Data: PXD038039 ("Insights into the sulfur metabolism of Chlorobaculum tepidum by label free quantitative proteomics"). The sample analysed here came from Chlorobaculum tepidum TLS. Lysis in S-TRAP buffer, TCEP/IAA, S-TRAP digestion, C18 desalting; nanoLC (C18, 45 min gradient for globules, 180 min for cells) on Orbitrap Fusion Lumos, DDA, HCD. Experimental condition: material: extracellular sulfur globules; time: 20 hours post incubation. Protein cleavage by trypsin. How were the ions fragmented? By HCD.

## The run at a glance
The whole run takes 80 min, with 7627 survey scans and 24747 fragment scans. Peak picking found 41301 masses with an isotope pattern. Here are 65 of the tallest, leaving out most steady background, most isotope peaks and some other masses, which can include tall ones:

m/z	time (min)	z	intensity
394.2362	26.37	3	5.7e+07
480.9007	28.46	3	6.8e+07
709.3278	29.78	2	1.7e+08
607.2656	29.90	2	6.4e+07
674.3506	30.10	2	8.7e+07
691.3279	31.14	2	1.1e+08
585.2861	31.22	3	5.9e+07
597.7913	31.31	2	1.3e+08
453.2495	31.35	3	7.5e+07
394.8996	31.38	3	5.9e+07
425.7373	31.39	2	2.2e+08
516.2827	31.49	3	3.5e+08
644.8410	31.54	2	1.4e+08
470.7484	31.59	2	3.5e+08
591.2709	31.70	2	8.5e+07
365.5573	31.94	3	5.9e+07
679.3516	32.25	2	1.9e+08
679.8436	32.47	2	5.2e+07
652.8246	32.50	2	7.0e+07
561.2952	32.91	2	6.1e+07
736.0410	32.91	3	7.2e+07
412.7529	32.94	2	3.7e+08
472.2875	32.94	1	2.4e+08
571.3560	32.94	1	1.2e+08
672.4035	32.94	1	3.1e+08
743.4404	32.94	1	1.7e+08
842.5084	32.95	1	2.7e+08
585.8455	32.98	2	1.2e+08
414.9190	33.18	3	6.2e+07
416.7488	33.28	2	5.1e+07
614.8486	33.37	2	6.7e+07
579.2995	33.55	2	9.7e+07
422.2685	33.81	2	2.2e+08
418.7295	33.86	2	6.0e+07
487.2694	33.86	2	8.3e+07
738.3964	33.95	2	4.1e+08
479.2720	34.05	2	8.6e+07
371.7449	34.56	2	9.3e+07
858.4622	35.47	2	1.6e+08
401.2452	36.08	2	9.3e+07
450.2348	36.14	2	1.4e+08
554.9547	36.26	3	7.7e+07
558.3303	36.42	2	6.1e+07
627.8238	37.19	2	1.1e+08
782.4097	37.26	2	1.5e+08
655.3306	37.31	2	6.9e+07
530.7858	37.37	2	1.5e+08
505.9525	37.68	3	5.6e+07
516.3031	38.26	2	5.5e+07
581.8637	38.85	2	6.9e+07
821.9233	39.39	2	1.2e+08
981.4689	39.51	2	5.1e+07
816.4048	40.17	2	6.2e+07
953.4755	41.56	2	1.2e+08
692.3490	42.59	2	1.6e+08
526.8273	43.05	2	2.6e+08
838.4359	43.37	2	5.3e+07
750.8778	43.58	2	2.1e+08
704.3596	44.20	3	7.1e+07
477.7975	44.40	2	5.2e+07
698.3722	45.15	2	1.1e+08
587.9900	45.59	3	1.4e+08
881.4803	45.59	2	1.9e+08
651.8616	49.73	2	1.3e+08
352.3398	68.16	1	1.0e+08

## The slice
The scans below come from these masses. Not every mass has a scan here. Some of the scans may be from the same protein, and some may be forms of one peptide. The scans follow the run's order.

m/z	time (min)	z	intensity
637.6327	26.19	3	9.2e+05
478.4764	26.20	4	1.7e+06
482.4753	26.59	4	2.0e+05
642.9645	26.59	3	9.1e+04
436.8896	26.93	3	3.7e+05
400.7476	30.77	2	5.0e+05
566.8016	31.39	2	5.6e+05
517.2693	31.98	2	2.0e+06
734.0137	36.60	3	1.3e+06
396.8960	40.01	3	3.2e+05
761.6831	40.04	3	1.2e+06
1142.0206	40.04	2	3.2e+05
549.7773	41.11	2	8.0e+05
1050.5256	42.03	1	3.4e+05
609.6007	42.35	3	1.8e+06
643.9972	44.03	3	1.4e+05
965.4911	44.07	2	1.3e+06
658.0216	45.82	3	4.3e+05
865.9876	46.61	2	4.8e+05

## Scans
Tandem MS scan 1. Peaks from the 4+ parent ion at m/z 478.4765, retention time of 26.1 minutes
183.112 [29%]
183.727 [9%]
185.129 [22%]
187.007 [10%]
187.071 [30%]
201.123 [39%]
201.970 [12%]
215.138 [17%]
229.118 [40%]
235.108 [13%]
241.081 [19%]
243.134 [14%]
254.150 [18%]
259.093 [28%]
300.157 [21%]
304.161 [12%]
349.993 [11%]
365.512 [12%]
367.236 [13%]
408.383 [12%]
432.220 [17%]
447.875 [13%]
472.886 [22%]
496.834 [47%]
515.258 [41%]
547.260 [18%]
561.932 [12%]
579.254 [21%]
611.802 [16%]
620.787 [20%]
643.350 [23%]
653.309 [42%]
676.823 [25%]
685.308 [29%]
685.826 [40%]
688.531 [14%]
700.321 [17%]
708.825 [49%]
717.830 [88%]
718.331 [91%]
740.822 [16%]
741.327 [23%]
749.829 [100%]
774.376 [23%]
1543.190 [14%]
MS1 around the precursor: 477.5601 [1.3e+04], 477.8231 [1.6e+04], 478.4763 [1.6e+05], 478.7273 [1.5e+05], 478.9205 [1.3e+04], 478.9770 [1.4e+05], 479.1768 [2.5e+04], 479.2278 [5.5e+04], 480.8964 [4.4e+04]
Assigned peaks: 201.123 [a2+]; 229.118 [b2+]; 300.157 [b3+]; 304.161 [y2+]; 432.220 [y3+]; 515.258 [y4-CH4SO+]; 547.260 [y8-H2O++]; 579.254 [y4+]; 620.787 [y9++]; 643.350 [y5-CH4SO+]; 653.309 [b6-H2O+]; 685.308 [y10++]; 717.830 [y11-CH4SO++]; 718.331 [y11-CH4SO++ M+1]; 740.822 [y11-H2O++]; 741.327 [y11-H2O++ M+1]; 749.829 [y11++]
Assignment: LDAIEEEEM(ox)KKM(ox)QER - firm

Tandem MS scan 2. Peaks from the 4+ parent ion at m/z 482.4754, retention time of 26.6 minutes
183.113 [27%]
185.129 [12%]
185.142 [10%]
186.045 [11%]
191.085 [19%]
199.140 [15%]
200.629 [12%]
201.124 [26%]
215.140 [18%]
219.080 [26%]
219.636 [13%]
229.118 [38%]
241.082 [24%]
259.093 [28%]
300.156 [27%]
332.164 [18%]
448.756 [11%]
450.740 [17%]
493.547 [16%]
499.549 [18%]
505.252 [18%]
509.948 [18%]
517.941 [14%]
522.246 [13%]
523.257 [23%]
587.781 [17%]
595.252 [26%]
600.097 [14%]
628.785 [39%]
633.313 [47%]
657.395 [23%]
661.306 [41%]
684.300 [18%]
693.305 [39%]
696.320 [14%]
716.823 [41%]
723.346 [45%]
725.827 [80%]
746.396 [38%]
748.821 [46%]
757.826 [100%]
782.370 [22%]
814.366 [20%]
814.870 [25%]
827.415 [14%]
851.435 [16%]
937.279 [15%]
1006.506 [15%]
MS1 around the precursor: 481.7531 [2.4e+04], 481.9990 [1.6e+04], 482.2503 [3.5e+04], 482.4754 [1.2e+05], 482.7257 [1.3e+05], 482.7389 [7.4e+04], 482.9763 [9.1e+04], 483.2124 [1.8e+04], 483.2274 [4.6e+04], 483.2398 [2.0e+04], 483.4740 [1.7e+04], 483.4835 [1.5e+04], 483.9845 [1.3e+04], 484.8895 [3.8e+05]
Compared with scan 1, this peptide measures about 16.00 Da heavier. The peaks in common include that scan's b2+ and b3+. Shifted by that mass, divided by the ion's charge: that scan's y4+ to 595.252, y9++ to 628.785, y10++ to 693.305, y11++ to 757.826.
Assigned peaks: 201.124 [a2+]; 229.118 [b2+]; 300.156 [b3+]; 595.252 [y4+]; 628.785 [y9++]; 661.306 [y10-CH4SO++]; 684.300 [y10-H2O++]; 693.305 [y10++]; 723.346 [y5+]; 725.827 [y11-CH4SO++]; 748.821 [y11-H2O++]; 757.826 [y11++]; 782.370 [y12-CH4SO++]; 814.366 [y12++]; 814.870 [y12++ M+1]; 851.435 [y6+]
Assignment: LDAIEEEEM(ox)KKM(diox)QER - good

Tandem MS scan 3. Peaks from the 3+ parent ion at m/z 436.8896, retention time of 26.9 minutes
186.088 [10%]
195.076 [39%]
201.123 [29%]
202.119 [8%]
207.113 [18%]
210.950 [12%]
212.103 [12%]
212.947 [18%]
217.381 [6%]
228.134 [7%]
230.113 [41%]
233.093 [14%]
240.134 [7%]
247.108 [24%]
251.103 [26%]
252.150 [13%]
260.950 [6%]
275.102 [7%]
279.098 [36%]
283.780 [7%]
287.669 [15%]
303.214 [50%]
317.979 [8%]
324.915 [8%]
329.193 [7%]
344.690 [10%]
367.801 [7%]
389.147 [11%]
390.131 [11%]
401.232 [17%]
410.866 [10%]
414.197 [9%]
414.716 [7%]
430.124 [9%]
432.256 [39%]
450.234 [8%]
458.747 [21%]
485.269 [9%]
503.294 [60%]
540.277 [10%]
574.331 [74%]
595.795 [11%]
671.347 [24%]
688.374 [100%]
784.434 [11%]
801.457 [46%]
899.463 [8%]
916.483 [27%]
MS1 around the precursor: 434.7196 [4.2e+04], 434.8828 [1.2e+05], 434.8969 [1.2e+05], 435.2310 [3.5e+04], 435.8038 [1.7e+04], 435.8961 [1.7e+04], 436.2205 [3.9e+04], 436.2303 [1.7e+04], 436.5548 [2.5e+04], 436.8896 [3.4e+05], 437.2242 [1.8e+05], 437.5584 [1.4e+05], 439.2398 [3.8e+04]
Assigned peaks: 186.088 [internal-NA]; 202.119 [a2+]; 212.103 [b2-H2O+]; 228.134 [internal-LN]; 230.113 [b2+]; 251.103 [internal-YD-CO]; 252.150 [y4++]; 279.098 [internal-YD]; 287.669 [y5++]; 303.214 [y2+]; 344.690 [y6++]; 401.232 [y7++]; 414.197 [internal-DLNA]; 432.256 [y3+]; 450.234 [y8-NH3++]; 458.747 [y8++]; 503.294 [y4+]; 540.277 [y9++]; 574.331 [y5+]; 595.795 [y10-NH3++]; 671.347 [y6-NH3+]; 688.374 [y6+]; 784.434 [y7-NH3+]; 801.457 [y7+]; 899.463 [y8-NH3+]; 916.483 [y8+]
Assignment: TQYDLNAAEKR - firm

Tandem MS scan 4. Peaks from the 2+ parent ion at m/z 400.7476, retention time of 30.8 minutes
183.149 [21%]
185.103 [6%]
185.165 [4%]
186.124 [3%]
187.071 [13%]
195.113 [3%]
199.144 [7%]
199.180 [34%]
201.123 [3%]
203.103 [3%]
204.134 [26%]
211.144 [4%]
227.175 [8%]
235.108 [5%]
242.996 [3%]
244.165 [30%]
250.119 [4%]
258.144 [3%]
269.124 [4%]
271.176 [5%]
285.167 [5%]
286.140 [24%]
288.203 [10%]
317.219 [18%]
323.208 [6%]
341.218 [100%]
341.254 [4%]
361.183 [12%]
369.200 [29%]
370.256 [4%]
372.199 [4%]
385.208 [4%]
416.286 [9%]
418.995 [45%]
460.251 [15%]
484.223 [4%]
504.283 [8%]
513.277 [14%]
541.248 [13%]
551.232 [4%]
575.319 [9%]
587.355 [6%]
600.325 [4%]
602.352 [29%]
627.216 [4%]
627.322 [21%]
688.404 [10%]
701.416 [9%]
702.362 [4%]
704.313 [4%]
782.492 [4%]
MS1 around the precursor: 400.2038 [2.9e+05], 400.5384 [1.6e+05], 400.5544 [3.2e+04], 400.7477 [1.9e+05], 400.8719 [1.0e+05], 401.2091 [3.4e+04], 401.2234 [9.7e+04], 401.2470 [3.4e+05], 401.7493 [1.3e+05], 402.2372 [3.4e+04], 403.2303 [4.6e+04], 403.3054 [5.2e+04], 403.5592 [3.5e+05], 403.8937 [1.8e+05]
Assigned peaks: 186.124 [y2-H2O+]; 199.144 [b2+]; 204.134 [y2+]; 317.219 [y3+]; 385.208 [b4+]; 416.286 [y4+]; 602.352 [y6+]; 701.416 [y7+]
Assignment: VVGEVLGK - firm
Probably co-isolated: IIAYPPK (2+), giving 227.175 [b2+]; 244.165 [y2+]; 341.218 [y3+]; 504.283 [y4+]; 575.319 [y5+]; 688.404 [y6+]

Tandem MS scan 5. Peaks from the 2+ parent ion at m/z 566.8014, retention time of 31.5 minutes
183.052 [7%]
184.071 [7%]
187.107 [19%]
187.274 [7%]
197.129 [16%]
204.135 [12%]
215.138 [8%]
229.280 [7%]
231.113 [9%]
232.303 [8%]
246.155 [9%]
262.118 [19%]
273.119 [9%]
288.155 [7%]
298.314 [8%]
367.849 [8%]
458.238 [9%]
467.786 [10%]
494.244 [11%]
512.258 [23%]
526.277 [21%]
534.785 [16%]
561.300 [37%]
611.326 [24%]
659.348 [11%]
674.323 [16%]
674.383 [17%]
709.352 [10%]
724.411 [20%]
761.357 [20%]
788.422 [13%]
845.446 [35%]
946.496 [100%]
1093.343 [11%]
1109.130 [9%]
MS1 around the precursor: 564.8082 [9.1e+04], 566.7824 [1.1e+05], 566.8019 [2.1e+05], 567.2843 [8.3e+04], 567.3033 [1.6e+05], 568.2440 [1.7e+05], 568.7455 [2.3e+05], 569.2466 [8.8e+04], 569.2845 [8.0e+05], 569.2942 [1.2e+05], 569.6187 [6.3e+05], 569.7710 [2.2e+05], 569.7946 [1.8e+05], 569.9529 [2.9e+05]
Assigned peaks: 187.107 [b2+]; 246.155 [y2+]; 273.119 [internal-TGN]; 288.155 [b3+]; 561.300 [y5+]; 674.383 [y6+]; 788.422 [y7+]; 845.446 [y8+]; 946.496 [y9+]
Assignment: SVTGNLDTVAR - firm
Probably co-isolated: GGFM(ox)IVGGGHGK (2+), giving 204.135 [y2+]; 262.118 [b3+]; 512.258 [y6+]; 611.326 [y7+]; 724.411 [y8+]

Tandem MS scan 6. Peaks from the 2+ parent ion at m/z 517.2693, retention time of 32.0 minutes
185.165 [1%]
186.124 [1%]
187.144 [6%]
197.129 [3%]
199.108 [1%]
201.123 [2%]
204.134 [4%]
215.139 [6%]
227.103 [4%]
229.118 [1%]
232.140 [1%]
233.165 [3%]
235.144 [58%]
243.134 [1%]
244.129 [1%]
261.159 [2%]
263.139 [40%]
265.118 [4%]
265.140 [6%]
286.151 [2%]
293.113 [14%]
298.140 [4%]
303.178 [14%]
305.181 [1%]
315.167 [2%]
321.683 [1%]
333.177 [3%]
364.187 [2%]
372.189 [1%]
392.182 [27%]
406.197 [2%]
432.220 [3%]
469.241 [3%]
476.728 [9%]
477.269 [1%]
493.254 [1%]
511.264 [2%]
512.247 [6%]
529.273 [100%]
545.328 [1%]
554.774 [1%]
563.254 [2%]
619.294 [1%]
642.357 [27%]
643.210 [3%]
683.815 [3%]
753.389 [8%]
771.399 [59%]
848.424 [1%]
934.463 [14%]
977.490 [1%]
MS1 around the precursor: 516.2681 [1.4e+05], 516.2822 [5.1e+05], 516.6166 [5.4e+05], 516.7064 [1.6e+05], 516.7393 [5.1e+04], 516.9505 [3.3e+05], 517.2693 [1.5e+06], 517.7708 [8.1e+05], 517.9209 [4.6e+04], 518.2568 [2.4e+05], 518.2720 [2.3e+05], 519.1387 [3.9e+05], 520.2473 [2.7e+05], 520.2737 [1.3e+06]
Assigned peaks: 199.108 [internal-PE-CO]; 215.139 [internal-EI-CO]; 227.103 [internal-PE]; 232.140 [y2+]; 235.144 [a2+]; 243.134 [internal-EI]; 263.139 [b2+]; 265.118 [internal-YE-CO]; 265.140 [y5++]; 286.151 [y3-NH3+]; 293.113 [internal-YE]; 298.140 [internal-PEA]; 303.178 [y3+]; 321.683 [y6++]; 364.187 [a3+]; 392.182 [b3+]; 406.197 [internal-YEI]; 432.220 [y4+]; 511.264 [y5-H2O+]; 512.247 [y5-NH3+]; 529.273 [y5+]; 642.357 [y6+]; 753.389 [y7-H2O+]; 771.399 [y7+]; 934.463 [y8+]
Assignment: VYEIPEAGR - firm

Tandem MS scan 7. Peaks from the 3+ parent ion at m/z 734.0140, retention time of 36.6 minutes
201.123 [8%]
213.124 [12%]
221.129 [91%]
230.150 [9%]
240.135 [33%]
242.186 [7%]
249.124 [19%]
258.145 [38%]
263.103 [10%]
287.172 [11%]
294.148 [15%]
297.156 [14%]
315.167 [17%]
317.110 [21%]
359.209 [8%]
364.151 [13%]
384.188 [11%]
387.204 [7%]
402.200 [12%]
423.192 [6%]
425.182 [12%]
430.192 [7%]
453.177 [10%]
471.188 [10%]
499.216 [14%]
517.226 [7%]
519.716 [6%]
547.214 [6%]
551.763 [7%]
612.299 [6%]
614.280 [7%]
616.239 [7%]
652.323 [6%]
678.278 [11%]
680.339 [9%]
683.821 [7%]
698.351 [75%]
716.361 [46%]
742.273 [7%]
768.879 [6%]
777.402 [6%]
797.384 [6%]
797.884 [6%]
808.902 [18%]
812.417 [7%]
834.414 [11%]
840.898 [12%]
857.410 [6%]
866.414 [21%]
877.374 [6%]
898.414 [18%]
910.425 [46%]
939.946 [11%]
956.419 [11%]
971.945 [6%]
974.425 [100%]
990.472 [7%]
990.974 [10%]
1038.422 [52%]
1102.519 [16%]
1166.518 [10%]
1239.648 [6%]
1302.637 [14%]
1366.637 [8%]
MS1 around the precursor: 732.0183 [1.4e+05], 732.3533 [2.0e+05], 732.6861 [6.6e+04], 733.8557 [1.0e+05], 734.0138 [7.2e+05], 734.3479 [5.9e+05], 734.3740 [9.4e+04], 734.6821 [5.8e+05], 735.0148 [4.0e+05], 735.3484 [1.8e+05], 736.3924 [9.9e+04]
Assigned peaks: 230.150 [a3+]; 240.135 [b3-H2O+]; 258.145 [b3+]; 294.148 [y2+]; 297.156 [internal-PAQ]; 315.167 [internal-SGGI]; 317.110 [internal-DSGG]; 364.151 [internal-TFD]; 387.204 [b4-H2O+]; 423.192 [y3+]; 471.188 [y8++]; 519.716 [y9++]; 616.239 [internal-PAQGM(ox)D]; 678.278 [y6-CH4SO+]; 683.821 [y12++]; 742.273 [y6+]; 768.879 [y14++]; 797.384 [y15++]; 797.884 [y15++ M+1]; 808.902 [y16-CH4SO++]; 840.898 [y16++]; 866.414 [y17-CH4SO++]; 877.374 [y8-CH4SO+]; 898.414 [y17++]; 939.946 [y18-CH4SO++]; 971.945 [y18++]; 974.425 [y9-CH4SO+]; 1038.422 [y9+]; 1102.519 [y10-CH4SO+]; 1166.518 [y10+]; 1302.637 [y12-CH4SO+]; 1366.637 [y12+]
Assignment: GVTFDSGGISLKPAQGM(ox)DEM(ox)K - firm

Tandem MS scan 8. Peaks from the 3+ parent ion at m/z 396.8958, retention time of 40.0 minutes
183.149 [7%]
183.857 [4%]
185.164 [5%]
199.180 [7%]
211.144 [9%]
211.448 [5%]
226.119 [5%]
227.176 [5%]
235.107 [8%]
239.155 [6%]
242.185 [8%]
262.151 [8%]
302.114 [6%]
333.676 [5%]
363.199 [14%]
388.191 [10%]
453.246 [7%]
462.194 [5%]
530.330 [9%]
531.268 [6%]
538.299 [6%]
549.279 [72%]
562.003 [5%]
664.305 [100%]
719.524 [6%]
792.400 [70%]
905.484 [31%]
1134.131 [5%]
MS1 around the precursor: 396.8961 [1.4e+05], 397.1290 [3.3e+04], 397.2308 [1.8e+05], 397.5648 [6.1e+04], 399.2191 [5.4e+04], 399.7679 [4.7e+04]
Assigned peaks: 199.180 [internal-II-CO]; 227.176 [internal-II]; 242.185 [internal-IK]; 262.151 [y2+]; 302.114 [internal-DW]; 363.199 [y3+]; 388.191 [y6-NH3++]; 453.246 [y7++]; 531.268 [y4-H2O+]; 538.299 [y9++]; 549.279 [y4+]; 664.305 [y5+]; 792.400 [y6+]; 905.484 [y7+]
Assignment: LGIIKDWTSR - firm

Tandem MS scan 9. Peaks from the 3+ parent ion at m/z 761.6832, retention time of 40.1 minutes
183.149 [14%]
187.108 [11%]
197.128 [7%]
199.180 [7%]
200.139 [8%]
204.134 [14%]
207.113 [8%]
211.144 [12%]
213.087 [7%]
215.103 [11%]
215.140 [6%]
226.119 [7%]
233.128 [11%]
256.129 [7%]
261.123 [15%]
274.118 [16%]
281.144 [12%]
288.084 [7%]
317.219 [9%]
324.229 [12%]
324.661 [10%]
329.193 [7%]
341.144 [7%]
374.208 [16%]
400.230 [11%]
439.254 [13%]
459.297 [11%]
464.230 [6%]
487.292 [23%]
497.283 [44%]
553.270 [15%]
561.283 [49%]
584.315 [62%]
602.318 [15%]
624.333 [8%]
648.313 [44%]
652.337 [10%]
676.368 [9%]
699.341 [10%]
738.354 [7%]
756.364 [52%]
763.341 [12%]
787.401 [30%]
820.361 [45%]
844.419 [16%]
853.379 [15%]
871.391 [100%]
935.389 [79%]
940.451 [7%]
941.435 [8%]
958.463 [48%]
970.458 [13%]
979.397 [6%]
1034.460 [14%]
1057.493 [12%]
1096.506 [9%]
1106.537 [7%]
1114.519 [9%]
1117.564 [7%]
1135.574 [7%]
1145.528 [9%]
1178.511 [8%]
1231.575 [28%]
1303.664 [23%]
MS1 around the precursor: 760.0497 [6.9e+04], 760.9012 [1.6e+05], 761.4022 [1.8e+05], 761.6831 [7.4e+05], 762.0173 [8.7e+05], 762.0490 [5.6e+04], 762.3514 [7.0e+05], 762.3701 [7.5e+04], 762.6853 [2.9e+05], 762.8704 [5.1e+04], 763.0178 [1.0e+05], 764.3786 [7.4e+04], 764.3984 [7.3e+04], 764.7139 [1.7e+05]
Assigned peaks: 183.149 [internal-PL-CO]; 187.108 [internal-SV]; 211.144 [internal-PL]; 215.103 [internal-VD]; 233.128 [a2+]; 256.129 [internal-SPA]; 261.123 [b2+]; 281.144 [y5++]; 288.084 [internal-DGD]; 324.229 [internal-PLI]; 324.661 [y6++]; 329.193 [y3-CH4SO+]; 374.208 [b3+]; 400.230 [y4-CH4SO+]; 439.254 [internal-PLID]; 459.297 [a4+]; 464.230 [y4+]; 487.292 [b4+]; 497.283 [y5-CH4SO+]; 561.283 [y5+]; 584.315 [y6-CH4SO+]; 602.318 [b5+]; 624.333 [internal-PLIDGQ]; 648.313 [y6+]; 699.341 [y7-CH4SO+]; 756.364 [y8-CH4SO+]; 763.341 [y7+]; 787.401 [b7+]; 820.361 [y8+]; 844.419 [b8+]; 871.391 [y9-CH4SO+]; 935.389 [y9+]; 940.451 [b9-H2O+]; 941.435 [b9-NH3+]; 958.463 [b9+]; 970.458 [y10-CH4SO+]; 1034.460 [y10+]; 1057.493 [y11-CH4SO+]; 1114.519 [y12-CH4SO+]; 1145.528 [b11-NH3+]; 1178.511 [y12+]; 1231.575 [b12-H2O+]
Assignment: YPLIDGQGNFGSVDGDSPAAM(ox)R - firm

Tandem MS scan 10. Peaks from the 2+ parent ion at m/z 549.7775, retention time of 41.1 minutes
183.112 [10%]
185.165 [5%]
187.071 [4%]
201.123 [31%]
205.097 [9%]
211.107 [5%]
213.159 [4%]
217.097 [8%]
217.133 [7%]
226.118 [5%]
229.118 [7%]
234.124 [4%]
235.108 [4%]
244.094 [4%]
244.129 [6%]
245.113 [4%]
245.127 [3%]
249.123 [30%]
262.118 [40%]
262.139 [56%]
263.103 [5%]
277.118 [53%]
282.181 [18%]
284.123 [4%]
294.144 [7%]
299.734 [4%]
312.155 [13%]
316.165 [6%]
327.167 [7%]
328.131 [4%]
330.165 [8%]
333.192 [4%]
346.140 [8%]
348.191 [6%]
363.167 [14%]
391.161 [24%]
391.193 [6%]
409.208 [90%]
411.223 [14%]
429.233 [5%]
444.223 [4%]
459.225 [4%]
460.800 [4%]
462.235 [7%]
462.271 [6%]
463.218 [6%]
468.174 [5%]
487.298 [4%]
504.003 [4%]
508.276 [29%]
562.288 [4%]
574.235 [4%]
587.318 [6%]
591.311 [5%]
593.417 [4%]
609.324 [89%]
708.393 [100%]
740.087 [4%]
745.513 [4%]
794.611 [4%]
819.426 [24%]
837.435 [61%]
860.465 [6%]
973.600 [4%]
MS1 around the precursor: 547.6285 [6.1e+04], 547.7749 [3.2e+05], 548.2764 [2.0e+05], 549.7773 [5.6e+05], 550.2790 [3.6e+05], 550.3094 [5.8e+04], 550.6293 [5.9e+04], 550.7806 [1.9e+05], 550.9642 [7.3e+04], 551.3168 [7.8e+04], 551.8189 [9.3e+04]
Assigned peaks: 183.112 [internal-VT-H2O]; 201.123 [internal-VT]; 205.097 [internal-GF]; 211.107 [internal-EV-H2O]; 229.118 [internal-EV]; 234.124 [a3+]; 235.108 [internal-FD-CO]; 244.129 [y2-H2O+]; 245.113 [y2-NH3+]; 249.123 [internal-FE-CO]; 262.118 [b3+]; 262.139 [y2+]; 263.103 [internal-FD]; 277.118 [internal-FE]; 312.155 [internal-EVT-H2O]; 330.165 [internal-EVT]; 348.191 [internal-TVF]; 363.167 [a4+]; 391.161 [b4+]; 409.208 [y3+]; 429.233 [internal-EVTV]; 463.218 [internal-TVFD]; 508.276 [y4+]; 591.311 [y5-H2O+]; 609.324 [y5+]; 708.393 [y6+]; 819.426 [y7-H2O+]; 837.435 [y7+]
Assignment: GGFEVTVFDK - firm

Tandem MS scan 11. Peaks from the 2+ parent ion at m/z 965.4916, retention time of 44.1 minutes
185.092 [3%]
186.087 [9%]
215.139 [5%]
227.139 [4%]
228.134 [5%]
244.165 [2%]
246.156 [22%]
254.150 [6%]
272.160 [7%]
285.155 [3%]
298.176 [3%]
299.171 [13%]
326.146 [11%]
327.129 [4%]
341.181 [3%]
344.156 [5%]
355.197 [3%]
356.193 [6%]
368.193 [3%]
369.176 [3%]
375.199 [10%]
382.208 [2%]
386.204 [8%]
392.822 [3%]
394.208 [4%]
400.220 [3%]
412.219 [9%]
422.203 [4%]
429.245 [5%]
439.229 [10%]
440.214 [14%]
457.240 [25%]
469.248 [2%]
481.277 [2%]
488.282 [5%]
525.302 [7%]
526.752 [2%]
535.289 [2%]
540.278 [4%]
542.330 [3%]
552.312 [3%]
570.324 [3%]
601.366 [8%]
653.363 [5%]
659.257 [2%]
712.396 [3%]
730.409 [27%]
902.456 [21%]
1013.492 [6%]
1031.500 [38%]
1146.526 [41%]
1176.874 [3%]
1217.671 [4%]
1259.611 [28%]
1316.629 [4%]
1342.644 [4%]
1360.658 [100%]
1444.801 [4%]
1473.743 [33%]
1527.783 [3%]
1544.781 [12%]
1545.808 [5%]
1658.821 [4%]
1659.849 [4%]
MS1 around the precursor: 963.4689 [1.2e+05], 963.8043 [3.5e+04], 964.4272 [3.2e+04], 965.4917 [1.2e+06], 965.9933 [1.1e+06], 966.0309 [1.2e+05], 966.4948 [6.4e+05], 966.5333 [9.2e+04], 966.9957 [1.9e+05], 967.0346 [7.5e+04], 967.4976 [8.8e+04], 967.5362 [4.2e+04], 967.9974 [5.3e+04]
Assigned peaks: 186.087 [internal-NA]; 215.139 [internal-IT]; 228.134 [internal-IN]; 244.165 [a3+]; 246.156 [y2+]; 254.150 [b3-H2O+]; 272.160 [b3+]; 285.155 [internal-GIN]; 299.171 [internal-INA]; 356.193 [internal-GINA]; 368.193 [b4-H2O+]; 369.176 [b4-NH3+]; 375.199 [y3+]; 386.204 [b4+]; 400.220 [internal-NAIT]; 429.245 [a5+]; 439.229 [b5-H2O+]; 440.214 [b5-NH3+]; 457.240 [b5+]; 488.282 [y4+]; 542.330 [a6+]; 552.312 [b6-H2O+]; 570.324 [b6+]; 601.366 [y5+]; 653.363 [b7-H2O+]; 712.396 [y6-H2O+]; 730.409 [y6+]; 902.456 [y8+]; 1013.492 [y9-H2O+]; 1031.500 [y9+]; 1146.526 [y10+]; 1259.611 [y11+]; 1342.644 [y12-H2O+]; 1360.658 [y12+]; 1473.743 [y13+]; 1544.781 [y14+]; 1658.821 [y15+]
Assignment: TGINAITIDEGDELIEAR - firm

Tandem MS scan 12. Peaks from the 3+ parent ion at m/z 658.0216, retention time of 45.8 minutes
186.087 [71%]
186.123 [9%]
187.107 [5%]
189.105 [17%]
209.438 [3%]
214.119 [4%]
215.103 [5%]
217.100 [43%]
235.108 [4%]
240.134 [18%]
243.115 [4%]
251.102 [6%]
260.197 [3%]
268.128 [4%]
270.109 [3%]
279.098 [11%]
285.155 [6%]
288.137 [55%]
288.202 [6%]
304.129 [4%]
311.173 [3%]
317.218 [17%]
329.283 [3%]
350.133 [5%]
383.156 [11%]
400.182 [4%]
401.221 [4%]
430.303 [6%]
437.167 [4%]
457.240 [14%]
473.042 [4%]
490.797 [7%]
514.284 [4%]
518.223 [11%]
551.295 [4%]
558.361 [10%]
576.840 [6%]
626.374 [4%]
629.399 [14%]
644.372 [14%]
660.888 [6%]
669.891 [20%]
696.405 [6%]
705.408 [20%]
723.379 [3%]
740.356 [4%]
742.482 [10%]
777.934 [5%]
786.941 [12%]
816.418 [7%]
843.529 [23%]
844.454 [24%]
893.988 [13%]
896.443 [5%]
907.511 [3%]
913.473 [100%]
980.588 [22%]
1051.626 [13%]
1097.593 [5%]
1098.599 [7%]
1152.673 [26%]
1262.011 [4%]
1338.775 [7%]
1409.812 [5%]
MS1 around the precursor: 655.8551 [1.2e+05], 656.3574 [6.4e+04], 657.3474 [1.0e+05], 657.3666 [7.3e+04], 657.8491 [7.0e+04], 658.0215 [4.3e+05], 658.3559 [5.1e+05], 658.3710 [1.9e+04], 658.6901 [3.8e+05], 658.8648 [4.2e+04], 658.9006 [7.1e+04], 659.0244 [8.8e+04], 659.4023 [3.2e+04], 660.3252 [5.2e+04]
Assigned peaks: 186.087 [b2+]; 186.123 [internal-NV-CO]; 187.107 [internal-SV]; 214.119 [internal-NV]; 215.103 [internal-VD]; 235.108 [internal-YA]; 251.102 [internal-DY-CO]; 260.197 [y2+]; 268.128 [b3-NH3+]; 279.098 [internal-DY]; 285.155 [b3+]; 317.218 [y3+]; 350.133 [internal-DYA]; 383.156 [b4-NH3+]; 400.182 [b4+]; 430.303 [y4+]; 437.167 [internal-DYAS]; 490.797 [y10++]; 558.361 [y6+]; 576.840 [y12++]; 626.374 [y13++]; 629.399 [y7+]; 660.888 [y14-H2O++]; 669.891 [y14++]; 696.405 [y15-H2O++]; 705.408 [y15++]; 742.482 [y8+]; 777.934 [y16-H2O++]; 786.941 [y16++]; 843.529 [y9+]; 844.454 [y17++]; 893.988 [y18++]; 913.473 [b19++]; 980.588 [y10+]; 1051.626 [y11+]; 1152.673 [y12+]; 1338.775 [y14+]; 1409.812 [y15+]
Assignment: ANVDYASVTAHTIAGAIGIK - firm

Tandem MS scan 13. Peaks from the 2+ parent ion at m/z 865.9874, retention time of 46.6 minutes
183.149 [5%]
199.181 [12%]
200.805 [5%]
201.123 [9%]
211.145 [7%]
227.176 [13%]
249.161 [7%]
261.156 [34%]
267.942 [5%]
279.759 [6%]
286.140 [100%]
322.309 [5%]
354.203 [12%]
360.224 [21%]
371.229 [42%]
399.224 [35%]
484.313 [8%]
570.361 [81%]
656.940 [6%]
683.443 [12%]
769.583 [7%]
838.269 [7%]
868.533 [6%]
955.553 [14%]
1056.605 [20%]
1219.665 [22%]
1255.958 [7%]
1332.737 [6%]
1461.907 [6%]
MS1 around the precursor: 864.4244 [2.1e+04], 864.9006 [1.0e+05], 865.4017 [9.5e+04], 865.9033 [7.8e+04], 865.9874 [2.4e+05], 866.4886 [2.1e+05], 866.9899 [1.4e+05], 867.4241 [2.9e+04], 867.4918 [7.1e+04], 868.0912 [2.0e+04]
Assigned peaks: 183.149 [internal-LP-CO]; 199.181 [internal-LI-CO]; 211.145 [internal-LP]; 227.176 [internal-LI]; 261.156 [y3+]; 286.140 [b3+]; 360.224 [y4+]; 371.229 [a4+]; 399.224 [b4+]; 570.361 [y6+]; 683.443 [y7+]; 868.533 [y9+]; 955.553 [y10+]; 1056.605 [y11+]; 1219.665 [y12+]
Assignment: IGDLIYTSGQLPLVGGK - firm

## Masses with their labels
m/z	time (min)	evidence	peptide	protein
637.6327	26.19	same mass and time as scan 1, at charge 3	LDAIEEEEM(ox)KKM(ox)QER	rpsC
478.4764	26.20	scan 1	LDAIEEEEM(ox)KKM(ox)QER	rpsC
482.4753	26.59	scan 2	LDAIEEEEM(ox)KKM(diox)QER	rpsC
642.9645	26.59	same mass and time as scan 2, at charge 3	LDAIEEEEM(ox)KKM(diox)QER	rpsC
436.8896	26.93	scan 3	TQYDLNAAEKR	gyrA
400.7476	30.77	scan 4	VVGEVLGK	gyrA
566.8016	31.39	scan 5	SVTGNLDTVAR	Endoribonuclease L-PSP/chorismate mutase-like domain-containing protein (Q8KD81)
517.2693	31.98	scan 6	VYEIPEAGR	gyrA
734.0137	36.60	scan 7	GVTFDSGGISLKPAQGM(ox)DEM(ox)K	pepA
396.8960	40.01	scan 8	LGIIKDWTSR	rpsC
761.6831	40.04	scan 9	YPLIDGQGNFGSVDGDSPAAM(ox)R	gyrA
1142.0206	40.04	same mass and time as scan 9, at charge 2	YPLIDGQGNFGSVDGDSPAAM(ox)R	gyrA
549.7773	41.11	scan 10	GGFEVTVFDK	pepA
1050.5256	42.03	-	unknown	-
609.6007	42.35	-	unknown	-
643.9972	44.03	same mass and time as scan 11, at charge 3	TGINAITIDEGDELIEAR	gyrA
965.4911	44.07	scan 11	TGINAITIDEGDELIEAR	gyrA
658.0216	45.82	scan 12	ANVDYASVTAHTIAGAIGIK	rpsC
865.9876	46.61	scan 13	IGDLIYTSGQLPLVGGK	Endoribonuclease L-PSP/chorismate mutase-like domain-containing protein (Q8KD81)

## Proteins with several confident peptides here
- Scans 1, 2, 8 and 12: 3 peptides of Small ribosomal subunit protein uS3 (rpsC, Q8KAH8). These scans cover residues 12-21, 182-201 and 214-228 of its 253 residues.
- Scans 3, 4, 6, 9 and 11: 5 peptides of DNA gyrase subunit A (gyrA, Q8KG27). These scans cover residues 67-74, 98-119, 364-374, 568-576 and 633-650 of its 826 residues.
- Scans 5 and 13: 2 peptides of Endoribonuclease L-PSP/chorismate mutase-like domain-containing protein (CT1173, Q8KD81). These scans cover residues 31-47 and 82-92 of its 159 residues.
- Scans 7 and 10: 2 peptides of Probable cytosol aminopeptidase (pepA, Q8KD74). These scans cover residues 219-228 and 273-293 of its 504 residues.